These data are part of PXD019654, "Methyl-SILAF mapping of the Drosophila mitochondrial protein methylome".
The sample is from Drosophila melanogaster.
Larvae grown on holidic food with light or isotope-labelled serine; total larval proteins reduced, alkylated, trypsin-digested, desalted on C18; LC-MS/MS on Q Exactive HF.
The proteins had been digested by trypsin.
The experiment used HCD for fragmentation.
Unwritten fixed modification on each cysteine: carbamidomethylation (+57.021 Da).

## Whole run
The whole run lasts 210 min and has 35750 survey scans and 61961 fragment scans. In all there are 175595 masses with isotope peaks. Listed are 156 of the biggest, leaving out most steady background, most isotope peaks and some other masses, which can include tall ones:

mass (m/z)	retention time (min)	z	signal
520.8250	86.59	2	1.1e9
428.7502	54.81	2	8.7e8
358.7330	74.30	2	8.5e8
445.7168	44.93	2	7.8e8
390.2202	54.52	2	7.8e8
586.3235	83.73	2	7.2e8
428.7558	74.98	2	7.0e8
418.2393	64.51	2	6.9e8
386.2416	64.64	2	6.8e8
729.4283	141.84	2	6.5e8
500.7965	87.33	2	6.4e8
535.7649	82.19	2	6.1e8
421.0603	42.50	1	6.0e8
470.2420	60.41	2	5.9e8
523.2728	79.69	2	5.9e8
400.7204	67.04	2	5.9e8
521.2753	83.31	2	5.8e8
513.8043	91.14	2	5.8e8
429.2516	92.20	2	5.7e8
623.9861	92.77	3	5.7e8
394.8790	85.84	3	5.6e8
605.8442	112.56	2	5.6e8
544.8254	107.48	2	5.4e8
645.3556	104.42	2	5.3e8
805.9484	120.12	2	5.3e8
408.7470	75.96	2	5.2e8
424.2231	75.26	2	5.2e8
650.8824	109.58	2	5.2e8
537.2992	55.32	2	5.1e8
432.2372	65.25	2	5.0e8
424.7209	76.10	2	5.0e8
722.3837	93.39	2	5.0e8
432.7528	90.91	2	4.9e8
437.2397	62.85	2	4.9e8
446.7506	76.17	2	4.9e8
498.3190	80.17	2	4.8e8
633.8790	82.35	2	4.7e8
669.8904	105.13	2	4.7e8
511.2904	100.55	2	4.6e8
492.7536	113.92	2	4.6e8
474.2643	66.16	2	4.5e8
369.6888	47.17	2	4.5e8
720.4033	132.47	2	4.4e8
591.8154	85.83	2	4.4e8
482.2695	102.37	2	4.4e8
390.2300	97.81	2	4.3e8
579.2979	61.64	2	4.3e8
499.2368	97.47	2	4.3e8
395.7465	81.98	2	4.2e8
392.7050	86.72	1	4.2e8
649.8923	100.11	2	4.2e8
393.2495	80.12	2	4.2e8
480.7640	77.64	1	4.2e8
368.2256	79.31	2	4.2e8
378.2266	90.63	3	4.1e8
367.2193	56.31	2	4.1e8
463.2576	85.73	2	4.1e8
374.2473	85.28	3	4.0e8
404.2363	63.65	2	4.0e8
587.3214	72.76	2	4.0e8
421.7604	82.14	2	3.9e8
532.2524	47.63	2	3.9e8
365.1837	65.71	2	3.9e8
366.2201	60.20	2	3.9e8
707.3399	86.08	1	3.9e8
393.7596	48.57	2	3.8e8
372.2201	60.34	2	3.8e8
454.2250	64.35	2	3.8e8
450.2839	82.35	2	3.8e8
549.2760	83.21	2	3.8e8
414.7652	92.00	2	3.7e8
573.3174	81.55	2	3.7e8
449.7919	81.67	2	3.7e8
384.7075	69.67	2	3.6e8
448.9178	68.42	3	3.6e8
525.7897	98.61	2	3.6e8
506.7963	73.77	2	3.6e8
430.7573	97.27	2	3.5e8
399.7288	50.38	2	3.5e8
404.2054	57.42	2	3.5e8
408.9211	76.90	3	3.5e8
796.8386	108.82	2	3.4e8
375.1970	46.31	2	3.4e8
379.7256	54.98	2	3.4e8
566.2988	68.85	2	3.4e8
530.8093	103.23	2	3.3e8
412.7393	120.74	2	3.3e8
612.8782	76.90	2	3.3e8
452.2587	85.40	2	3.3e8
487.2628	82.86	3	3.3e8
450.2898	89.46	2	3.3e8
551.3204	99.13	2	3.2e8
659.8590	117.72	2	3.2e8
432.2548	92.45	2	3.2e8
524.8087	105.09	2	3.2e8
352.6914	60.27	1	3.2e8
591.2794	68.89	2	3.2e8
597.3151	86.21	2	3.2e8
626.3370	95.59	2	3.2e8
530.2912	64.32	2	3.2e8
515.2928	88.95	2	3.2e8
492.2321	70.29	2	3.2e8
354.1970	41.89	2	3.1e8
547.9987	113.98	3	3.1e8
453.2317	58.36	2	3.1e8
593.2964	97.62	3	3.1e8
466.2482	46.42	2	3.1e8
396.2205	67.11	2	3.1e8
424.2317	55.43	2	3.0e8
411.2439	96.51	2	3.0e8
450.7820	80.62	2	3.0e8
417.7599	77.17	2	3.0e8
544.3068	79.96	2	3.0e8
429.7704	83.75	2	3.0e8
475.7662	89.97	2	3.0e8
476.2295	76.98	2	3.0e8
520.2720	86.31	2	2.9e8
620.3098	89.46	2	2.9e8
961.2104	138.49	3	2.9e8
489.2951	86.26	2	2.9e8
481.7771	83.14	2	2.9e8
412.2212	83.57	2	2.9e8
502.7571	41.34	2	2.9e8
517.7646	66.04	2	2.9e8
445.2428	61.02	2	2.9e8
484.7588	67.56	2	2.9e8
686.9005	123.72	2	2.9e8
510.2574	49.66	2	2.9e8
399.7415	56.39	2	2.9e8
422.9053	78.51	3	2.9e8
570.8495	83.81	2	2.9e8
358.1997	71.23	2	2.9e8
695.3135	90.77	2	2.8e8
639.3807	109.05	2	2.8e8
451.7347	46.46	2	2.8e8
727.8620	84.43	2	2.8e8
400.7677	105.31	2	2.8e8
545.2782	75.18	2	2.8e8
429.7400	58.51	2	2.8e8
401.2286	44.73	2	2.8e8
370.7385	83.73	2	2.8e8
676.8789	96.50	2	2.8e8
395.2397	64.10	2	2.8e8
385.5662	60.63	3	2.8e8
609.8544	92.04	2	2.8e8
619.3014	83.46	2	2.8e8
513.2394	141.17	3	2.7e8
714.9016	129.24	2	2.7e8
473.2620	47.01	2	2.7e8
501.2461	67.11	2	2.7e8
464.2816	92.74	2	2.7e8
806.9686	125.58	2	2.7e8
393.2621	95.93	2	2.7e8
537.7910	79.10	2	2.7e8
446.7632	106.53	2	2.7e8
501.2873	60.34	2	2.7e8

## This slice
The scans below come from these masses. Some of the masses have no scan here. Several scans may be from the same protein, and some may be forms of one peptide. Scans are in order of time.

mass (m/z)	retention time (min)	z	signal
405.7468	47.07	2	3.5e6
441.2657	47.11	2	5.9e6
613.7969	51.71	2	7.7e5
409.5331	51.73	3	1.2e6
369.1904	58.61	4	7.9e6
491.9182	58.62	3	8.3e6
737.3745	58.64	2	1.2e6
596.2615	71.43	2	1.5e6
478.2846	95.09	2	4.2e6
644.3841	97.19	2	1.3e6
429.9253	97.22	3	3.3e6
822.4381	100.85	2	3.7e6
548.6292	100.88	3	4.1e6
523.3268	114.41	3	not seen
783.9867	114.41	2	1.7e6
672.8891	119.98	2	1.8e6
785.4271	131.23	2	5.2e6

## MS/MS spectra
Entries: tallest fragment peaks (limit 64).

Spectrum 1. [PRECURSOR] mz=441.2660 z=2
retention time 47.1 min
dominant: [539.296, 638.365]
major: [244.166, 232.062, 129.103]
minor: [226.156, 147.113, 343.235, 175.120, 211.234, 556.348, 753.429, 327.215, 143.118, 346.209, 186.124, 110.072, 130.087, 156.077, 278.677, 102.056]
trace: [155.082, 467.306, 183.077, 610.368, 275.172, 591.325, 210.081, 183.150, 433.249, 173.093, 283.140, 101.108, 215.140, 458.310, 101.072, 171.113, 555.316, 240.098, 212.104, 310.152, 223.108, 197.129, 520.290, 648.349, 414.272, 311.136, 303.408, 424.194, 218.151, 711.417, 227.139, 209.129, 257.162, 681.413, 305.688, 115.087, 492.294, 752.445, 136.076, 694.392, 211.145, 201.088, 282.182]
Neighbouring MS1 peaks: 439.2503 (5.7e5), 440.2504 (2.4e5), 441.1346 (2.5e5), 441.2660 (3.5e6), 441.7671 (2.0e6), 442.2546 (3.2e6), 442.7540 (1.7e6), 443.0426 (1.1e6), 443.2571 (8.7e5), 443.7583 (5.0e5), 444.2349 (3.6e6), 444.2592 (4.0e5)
Peak annotations: {"147.113": "y1", "244.166": "y2", "343.235": "y3", "555.316": "y5", "711.417": "y6", "171.113": "b2", "327.215": "b3", "539.296": "b5", "638.365": "b6", "129.103": "y1-H2O", "130.087": "y1-NH3", "226.156": "y2-H2O", "227.139": "y2-NH3", "694.392": "y6-NH3", "143.118": "a2", "610.368": "a6", "197.129": "VP internal", "101.108": "imm(K)"}
Top candidate: AVRPDVPK
Certainty: secure, 99%
Source protein: GH05406p (mRpS30, Q9VXP3)

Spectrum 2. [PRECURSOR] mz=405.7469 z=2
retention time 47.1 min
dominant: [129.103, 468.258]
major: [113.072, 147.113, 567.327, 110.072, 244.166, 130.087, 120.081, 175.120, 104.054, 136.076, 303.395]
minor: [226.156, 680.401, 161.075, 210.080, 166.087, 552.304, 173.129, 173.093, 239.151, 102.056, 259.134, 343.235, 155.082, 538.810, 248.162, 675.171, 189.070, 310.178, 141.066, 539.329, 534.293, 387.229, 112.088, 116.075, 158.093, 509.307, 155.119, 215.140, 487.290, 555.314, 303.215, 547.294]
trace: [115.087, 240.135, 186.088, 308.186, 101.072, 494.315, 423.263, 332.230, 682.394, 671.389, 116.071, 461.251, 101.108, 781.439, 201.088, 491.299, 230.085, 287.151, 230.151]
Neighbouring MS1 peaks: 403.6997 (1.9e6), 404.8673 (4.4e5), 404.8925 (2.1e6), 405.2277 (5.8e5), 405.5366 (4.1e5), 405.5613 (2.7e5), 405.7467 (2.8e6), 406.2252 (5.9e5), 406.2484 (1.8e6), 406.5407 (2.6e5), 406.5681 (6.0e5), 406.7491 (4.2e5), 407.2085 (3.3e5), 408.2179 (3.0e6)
Compared with scan 1, the neutral mass is about 71.04 Da lighter. Recurring here: that scan's y1, y2, y3 and y5. Shifted by that mass: scan 1's b5 to 468.258 (b4 here), b6 to 567.327 (b5 here).
Peak annotations: {"147.113": "y1", "244.166": "y2", "343.235": "y3", "555.314": "y5", "468.258": "b4", "567.327": "b5", "129.103": "y1-H2O", "130.087": "y1-NH3", "226.156": "y2-H2O", "239.151": "b2-NH3", "539.329": "a5", "101.108": "imm(K)", "112.088": "imm(R-NH3)"}
Top candidate: VRPDVPK
Certainty: probable, 95%
Source protein: GH05406p (mRpS30, Q9VXP3)

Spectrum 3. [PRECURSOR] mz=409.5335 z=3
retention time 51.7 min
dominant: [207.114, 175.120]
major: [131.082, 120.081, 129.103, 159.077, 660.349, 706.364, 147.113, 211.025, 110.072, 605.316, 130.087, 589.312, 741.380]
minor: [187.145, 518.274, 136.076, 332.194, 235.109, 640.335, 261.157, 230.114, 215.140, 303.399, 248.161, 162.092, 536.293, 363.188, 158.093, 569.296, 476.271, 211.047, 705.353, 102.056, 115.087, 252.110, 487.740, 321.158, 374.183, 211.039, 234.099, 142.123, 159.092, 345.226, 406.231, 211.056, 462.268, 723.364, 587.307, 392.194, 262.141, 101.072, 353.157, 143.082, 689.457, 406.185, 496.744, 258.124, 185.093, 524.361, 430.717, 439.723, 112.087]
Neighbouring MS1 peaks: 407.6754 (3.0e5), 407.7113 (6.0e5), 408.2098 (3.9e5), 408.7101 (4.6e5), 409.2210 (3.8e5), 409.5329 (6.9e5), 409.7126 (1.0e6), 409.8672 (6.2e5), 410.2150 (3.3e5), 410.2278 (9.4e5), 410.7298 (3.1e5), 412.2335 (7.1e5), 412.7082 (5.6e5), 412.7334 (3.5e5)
Peak annotations: {"147.113": "y1", "248.161": "y2", "406.231": "y4", "569.296": "y5", "640.335": "y6", "741.380": "y7", "439.723": "y8 2+", "496.744": "y10 2+", "235.109": "b2", "129.103": "y1-H2O", "130.087": "y1-NH3", "723.364": "y7-H2O", "430.717": "y8-H2O 2+", "487.740": "y10-H2O 2+", "207.114": "a2", "252.110": "GGH internal", "353.157": "GGHT internal", "110.072": "imm(H)", "120.081": "imm(F)", "136.076": "imm(Y)"}
Top candidate: SFGGHTAYSATK
Certainty: secure, 99%
Source protein: RH08058p (CG7322, Q8SYA6)

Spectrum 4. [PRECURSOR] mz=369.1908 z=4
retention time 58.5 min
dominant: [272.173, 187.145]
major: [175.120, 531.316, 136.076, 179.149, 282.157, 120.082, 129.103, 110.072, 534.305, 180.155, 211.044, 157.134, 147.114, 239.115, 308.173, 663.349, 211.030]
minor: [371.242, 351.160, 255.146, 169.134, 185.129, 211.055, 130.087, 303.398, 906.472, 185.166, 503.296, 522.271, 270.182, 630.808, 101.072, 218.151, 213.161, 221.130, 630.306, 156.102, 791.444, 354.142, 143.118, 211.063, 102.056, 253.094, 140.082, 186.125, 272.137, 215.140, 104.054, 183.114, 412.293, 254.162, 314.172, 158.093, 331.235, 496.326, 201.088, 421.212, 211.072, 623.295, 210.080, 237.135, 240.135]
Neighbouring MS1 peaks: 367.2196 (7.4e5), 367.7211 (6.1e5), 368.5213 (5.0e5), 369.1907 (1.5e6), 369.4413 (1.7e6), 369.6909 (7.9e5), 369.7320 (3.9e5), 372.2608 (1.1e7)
Peak annotations: {"175.120": "y1", "272.173": "y2", "371.242": "y3", "186.125": "y3 2+", "534.305": "y4", "663.349": "y5", "791.444": "y6", "906.472": "y7", "522.271": "y8 2+", "630.306": "y10 2+", "215.140": "b2", "158.093": "y1-NH3", "254.162": "y2-H2O", "255.146": "y2-NH3", "187.145": "a2", "354.142": "DTH internal", "421.212": "KEY internal", "102.056": "imm(E)", "110.072": "imm(H)", "136.076": "imm(Y)", "630.808": "y10 2+ 13C"}
Top candidate: TLDTHDKEYVPR
Certainty: secure, 99%
Source protein: GH05406p (mRpS30, Q9VXP3)

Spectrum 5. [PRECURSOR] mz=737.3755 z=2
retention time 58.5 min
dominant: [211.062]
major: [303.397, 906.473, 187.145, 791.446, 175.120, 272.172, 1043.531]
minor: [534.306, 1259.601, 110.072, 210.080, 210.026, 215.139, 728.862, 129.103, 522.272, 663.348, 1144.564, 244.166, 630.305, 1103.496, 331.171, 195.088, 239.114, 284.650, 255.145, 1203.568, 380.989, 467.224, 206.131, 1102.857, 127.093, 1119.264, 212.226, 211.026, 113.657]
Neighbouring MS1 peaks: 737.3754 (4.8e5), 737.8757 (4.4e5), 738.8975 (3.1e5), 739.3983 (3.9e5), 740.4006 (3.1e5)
The same neutral mass as scan 4, in a different charge state and at about the same time. The peaks in common include scan 4's y1, y2, y4, y5, y6, y7, y8 2+ and y10 2+.
Peak annotations: {"175.120": "y1", "272.172": "y2", "534.306": "y4", "663.348": "y5", "791.446": "y6", "906.473": "y7", "1043.531": "y8", "522.272": "y8 2+", "1144.564": "y9", "1259.601": "y10", "630.305": "y10 2+", "215.139": "b2", "1103.496": "b9", "255.145": "y2-NH3", "187.145": "a2", "728.862": "precursor-NH3 2+", "239.114": "TH internal", "467.224": "LDTH internal", "110.072": "imm(H)"}
Top candidate: TLDTHDKEYVPR
Certainty: secure, 99%
Source protein: GH05406p (mRpS30, Q9VXP3)

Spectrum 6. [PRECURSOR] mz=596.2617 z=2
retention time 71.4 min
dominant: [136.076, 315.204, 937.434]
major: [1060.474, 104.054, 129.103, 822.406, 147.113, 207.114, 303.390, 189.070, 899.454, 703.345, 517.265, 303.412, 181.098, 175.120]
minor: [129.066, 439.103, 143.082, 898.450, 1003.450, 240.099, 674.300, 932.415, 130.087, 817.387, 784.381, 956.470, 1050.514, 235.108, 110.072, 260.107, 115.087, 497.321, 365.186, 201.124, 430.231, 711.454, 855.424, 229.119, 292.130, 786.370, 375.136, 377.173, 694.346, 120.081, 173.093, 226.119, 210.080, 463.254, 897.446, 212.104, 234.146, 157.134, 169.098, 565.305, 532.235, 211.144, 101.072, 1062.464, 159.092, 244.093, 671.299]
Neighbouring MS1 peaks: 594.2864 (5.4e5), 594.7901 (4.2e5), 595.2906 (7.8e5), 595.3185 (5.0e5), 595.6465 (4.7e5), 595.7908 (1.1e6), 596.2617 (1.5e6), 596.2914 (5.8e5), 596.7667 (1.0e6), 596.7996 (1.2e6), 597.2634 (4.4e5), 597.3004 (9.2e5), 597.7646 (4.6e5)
Peak annotations: {"147.113": "y1", "315.204": "y3", "430.231": "y4", "517.265": "y5", "703.345": "y6", "817.387": "y7", "932.415": "y8", "1003.450": "y9", "1060.474": "y10", "189.070": "b2", "260.107": "b3", "375.136": "b4", "129.103": "y1-H2O", "130.087": "y1-NH3", "201.124": "y2-NH3", "244.093": "GAD internal", "104.054": "imm(M)", "159.092": "imm(W)"}
Top candidate: MGADNWSDPAK
Certainty: secure, 99%
Source protein: RH08058p (CG7322, Q8SYA6)
Probable second peptide in the scan: AAIDGAETVSMK [z=2] - b2 143.082, y3 365.186, y5 565.305, y6 694.346, y8 822.406, y9 937.434, y10 1050.514

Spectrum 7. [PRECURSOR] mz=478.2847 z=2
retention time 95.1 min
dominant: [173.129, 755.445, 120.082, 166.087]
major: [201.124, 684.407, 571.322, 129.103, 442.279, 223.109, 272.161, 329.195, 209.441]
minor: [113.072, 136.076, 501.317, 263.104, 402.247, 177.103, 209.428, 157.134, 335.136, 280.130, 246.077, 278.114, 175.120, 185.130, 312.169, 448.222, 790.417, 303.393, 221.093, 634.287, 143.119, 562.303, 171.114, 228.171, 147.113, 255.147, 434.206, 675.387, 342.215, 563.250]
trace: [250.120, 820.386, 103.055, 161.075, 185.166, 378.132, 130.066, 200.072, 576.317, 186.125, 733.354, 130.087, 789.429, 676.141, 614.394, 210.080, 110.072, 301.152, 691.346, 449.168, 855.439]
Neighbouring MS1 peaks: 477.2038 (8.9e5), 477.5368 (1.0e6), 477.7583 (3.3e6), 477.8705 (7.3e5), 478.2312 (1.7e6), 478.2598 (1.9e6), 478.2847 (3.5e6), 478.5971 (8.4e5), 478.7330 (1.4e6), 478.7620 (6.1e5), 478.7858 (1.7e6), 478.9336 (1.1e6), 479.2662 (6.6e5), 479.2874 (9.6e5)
Peak annotations: {"175.120": "y1", "329.195": "y3", "442.279": "y4", "571.322": "y5", "684.407": "y6", "755.445": "y7", "201.124": "b2", "272.161": "b3", "255.147": "y2-NH3", "312.169": "y3-NH3", "173.129": "a2", "143.119": "LG-CO internal", "157.134": "LA-CO internal", "171.114": "LG internal", "185.130": "LA internal"}
Top candidate: SLALELGPR
Certainty: secure, 99%
Source protein: RH08058p (CG7322, Q8SYA6)

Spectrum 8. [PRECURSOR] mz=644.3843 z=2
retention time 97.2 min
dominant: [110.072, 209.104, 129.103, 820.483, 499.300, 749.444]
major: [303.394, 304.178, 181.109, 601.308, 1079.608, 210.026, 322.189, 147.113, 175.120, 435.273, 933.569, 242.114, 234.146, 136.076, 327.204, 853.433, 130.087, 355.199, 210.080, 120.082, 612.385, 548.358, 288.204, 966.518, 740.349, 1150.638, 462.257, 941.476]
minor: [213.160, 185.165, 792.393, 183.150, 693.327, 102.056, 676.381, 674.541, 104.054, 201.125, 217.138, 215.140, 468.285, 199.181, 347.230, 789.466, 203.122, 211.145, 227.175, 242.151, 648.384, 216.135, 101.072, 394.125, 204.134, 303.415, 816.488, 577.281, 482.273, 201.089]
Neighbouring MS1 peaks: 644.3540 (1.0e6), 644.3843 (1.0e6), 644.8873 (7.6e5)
Peak annotations: {"175.120": "y1", "499.300": "y4", "612.385": "y5", "749.444": "y6", "820.483": "y7", "933.569": "y8", "242.114": "b3", "355.199": "b4", "468.285": "b5", "676.381": "b7", "789.466": "b8", "482.273": "y4-NH3", "327.204": "a4", "648.384": "a7", "322.189": "LAH internal", "435.273": "LLAH internal", "110.072": "imm(H)"}
Top candidate: SGPLLAHIPLNR
Certainty: secure, 99%
Source protein: RH08058p (CG7322, Q8SYA6)

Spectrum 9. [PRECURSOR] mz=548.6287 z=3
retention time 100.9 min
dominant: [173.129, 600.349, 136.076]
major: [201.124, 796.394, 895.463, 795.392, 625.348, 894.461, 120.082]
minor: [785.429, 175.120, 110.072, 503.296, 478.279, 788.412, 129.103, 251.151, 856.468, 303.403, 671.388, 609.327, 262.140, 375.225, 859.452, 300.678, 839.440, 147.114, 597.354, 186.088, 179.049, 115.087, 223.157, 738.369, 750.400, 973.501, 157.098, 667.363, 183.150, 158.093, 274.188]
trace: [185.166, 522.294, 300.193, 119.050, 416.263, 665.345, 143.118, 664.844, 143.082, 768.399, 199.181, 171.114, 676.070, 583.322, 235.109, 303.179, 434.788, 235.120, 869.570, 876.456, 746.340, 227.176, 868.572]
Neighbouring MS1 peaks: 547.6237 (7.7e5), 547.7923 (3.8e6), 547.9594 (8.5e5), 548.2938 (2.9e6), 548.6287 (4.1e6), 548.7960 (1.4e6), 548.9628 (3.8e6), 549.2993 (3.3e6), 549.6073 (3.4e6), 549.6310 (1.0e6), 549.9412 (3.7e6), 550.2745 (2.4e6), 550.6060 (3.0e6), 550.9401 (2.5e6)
Peak annotations: {"175.120": "y1", "303.179": "y2", "416.263": "y3", "503.296": "y4", "600.349": "y5", "300.678": "y5 2+", "671.388": "y6", "785.429": "y7", "856.468": "y8", "251.151": "b2", "478.279": "b4", "625.348": "b5", "788.412": "b6", "859.452": "b7", "973.501": "b8", "158.093": "y1-NH3", "583.322": "y5-NH3", "768.399": "y7-NH3", "839.440": "y8-NH3", "223.157": "a2", "597.354": "a5", "186.088": "AN internal", "199.181": "LL-CO internal", "227.176": "LL internal", "235.109": "YA internal", "110.072": "imm(H)", "120.082": "imm(F)", "136.076": "imm(Y)"}
Top candidate: HLLNFYANAPSIQR
Certainty: secure, 99%
Source protein: GH05406p (mRpS30, Q9VXP3)
Probable second peptide in the scan: SLVGESFLDK [z=2] - y1 147.114, b2 201.124, y2 262.140, b3 300.193, y3 375.225, y4 522.294, y5 609.327, y6 738.369, y7 795.392, y8 894.461

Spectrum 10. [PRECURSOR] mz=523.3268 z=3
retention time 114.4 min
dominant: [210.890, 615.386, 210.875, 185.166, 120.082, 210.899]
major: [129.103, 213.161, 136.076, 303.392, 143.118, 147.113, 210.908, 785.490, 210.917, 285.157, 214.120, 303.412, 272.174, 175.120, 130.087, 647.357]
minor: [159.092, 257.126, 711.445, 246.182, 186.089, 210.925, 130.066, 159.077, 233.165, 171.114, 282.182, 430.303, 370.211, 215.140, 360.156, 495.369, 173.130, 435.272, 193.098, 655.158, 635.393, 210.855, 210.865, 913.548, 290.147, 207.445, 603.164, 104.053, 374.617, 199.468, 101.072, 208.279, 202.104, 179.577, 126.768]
Peak annotations: {"147.113": "y1", "246.182": "y2", "430.303": "y4", "615.386": "y6", "785.490": "y8", "913.548": "y10", "213.161": "b2", "711.445": "b8", "129.103": "y1-H2O", "130.087": "y1-NH3", "185.166": "a2", "186.089": "GAG internal", "257.126": "GQA internal", "370.211": "IGQA internal", "101.072": "imm(Q)"}
Top candidate: VILVTGAGAGIGQALVK via the M+1 peak
Certainty: secure, 99%
Source protein: RH08058p (CG7322, Q8SYA6)

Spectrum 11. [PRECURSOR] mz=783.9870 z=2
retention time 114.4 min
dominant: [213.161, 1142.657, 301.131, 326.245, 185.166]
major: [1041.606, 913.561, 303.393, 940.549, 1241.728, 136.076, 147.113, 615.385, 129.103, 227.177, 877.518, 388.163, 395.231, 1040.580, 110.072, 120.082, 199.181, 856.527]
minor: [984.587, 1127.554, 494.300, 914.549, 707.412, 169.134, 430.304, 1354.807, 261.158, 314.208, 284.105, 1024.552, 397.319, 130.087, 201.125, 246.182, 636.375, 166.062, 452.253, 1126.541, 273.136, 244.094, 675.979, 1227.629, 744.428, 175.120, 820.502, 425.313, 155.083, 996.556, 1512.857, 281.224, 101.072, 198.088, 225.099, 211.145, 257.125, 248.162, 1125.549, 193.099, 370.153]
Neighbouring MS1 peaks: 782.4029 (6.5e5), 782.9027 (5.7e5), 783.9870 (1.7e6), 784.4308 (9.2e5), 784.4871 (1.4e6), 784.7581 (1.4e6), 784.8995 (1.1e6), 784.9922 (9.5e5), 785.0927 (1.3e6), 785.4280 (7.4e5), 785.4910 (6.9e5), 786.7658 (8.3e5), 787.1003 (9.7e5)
Peak annotations: {"147.113": "y1", "246.182": "y2", "430.304": "y4", "615.385": "y6", "856.527": "y9", "984.587": "y11", "1041.606": "y12", "1142.657": "y13", "1241.728": "y14", "1354.807": "y15", "213.161": "b2", "326.245": "b3", "425.313": "b4", "129.103": "y1-H2O", "130.087": "y1-NH3", "185.166": "a2", "397.319": "a4", "199.181": "IL-CO internal", "201.125": "VT internal", "227.177": "IL internal", "257.125": "GQA internal", "314.208": "LVT internal", "101.072": "imm(Q)"}
Top candidate: VILVTGAGAGIGQALVK
Certainty: secure, 99%
Source protein: RH08058p (CG7322, Q8SYA6)
Probable second peptide in the scan: YHSPPEKPFSLQPVLEQINK [z=3] - y2 261.158, b2 301.131, b3 388.163, y6 744.428, y8 940.549, y13 1512.857

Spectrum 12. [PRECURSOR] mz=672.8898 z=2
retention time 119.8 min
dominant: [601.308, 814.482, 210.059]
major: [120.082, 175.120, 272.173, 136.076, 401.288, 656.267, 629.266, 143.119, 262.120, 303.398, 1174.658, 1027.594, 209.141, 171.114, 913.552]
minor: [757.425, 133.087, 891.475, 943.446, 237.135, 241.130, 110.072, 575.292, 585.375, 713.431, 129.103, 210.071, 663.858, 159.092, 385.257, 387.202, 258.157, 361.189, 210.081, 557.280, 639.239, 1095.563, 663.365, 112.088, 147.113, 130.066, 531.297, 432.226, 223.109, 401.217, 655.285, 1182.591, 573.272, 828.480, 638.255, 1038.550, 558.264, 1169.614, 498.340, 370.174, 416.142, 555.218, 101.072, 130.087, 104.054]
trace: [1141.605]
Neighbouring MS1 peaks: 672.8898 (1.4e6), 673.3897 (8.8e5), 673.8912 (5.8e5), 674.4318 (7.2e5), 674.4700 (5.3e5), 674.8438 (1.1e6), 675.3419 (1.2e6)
Peak annotations: {"175.120": "y1", "272.173": "y2", "385.257": "y3", "498.340": "y4", "585.375": "y5", "713.431": "y6", "814.482": "y7", "913.552": "y8", "1027.594": "y9", "1174.658": "y10", "171.114": "b2", "432.226": "b4", "531.297": "b5", "143.119": "a2", "361.189": "VFN internal", "101.072": "imm(Q)", "112.088": "imm(R-NH3)", "120.082": "imm(F)"}
Top candidate: AVFNVTQSLLPR
Certainty: secure, 99%
Source protein: RH08058p (CG7322, Q8SYA6)

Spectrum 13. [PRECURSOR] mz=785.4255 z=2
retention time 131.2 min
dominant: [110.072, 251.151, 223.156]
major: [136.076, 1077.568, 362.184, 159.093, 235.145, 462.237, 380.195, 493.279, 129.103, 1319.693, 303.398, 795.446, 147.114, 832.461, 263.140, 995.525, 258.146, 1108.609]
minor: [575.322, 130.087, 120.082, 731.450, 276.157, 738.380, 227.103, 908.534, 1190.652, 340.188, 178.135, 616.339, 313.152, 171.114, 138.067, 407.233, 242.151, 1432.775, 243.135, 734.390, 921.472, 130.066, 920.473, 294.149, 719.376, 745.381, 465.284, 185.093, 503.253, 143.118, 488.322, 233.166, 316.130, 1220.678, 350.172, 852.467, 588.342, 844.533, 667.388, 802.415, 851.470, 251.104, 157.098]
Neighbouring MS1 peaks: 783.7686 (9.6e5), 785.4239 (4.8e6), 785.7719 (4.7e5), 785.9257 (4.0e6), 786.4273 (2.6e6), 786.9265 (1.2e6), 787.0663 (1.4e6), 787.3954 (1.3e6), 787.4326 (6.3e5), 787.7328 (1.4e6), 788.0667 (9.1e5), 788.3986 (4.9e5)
Peak annotations: {"147.114": "y1", "276.157": "y2", "462.237": "y3", "575.322": "y4", "738.380": "y5", "851.470": "y6", "1077.568": "y8", "1190.652": "y9", "1319.693": "y10", "1432.775": "y11", "251.151": "b2", "380.195": "b3", "493.279": "b4", "719.376": "b6", "832.461": "b7", "995.525": "b8", "1108.609": "b9", "129.103": "y1-H2O", "130.087": "y1-NH3", "258.146": "y2-H2O", "362.184": "b3-H2O", "223.156": "a2", "465.284": "a4", "227.103": "PE internal", "243.135": "LE internal", "316.130": "WE internal", "340.188": "ELP internal", "503.253": "PEIY internal", "616.339": "PEIYL internal", "802.415": "PEIYLW internal", "110.072": "imm(H)", "136.076": "imm(Y)", "159.093": "imm(W)", "852.467": "y6 13C"}
Top candidate: HLELPEIYLWEK
Certainty: secure, 99%
Source protein: GH05406p (mRpS30, Q9VXP3)

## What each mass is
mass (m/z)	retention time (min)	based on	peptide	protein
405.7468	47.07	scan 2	VRPDVPK	mRpS30
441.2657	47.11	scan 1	AVRPDVPK	mRpS30
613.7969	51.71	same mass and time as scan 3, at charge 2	SFGGHTAYSATK	RH08058p (Q8SYA6)
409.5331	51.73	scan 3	SFGGHTAYSATK	RH08058p (Q8SYA6)
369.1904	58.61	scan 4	TLDTHDKEYVPR	mRpS30
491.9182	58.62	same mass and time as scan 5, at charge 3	TLDTHDKEYVPR	mRpS30
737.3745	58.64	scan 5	TLDTHDKEYVPR	mRpS30
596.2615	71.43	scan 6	MGADNWSDPAK	RH08058p (Q8SYA6)
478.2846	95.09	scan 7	SLALELGPR	RH08058p (Q8SYA6)
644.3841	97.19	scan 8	SGPLLAHIPLNR	RH08058p (Q8SYA6)
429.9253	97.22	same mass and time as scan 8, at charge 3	SGPLLAHIPLNR	RH08058p (Q8SYA6)
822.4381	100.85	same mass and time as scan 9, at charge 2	HLLNFYANAPSIQR	mRpS30
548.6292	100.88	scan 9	HLLNFYANAPSIQR	mRpS30
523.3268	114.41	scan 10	VILVTGAGAGIGQALVK via the M+1 peak	RH08058p (Q8SYA6)
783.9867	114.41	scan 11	VILVTGAGAGIGQALVK	RH08058p (Q8SYA6)
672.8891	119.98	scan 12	AVFNVTQSLLPR	RH08058p (Q8SYA6)
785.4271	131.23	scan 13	HLELPEIYLWEK	mRpS30

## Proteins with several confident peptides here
- Scans 1, 2, 4, 5, 9 and 13: 5 peptides of GH05406p (mRpS30, Q9VXP3). These scans cover residues 436-449, 488-499 and 527-546 of its 557 residues.
- Scans 3, 6, 7, 8, 10, 11 and 12: 6 peptides of RH08058p (CG7322, Q8SYA6). These scans cover residues 9-25, 111-122, 140-151, 160-168 and 184-206 of its 242 residues.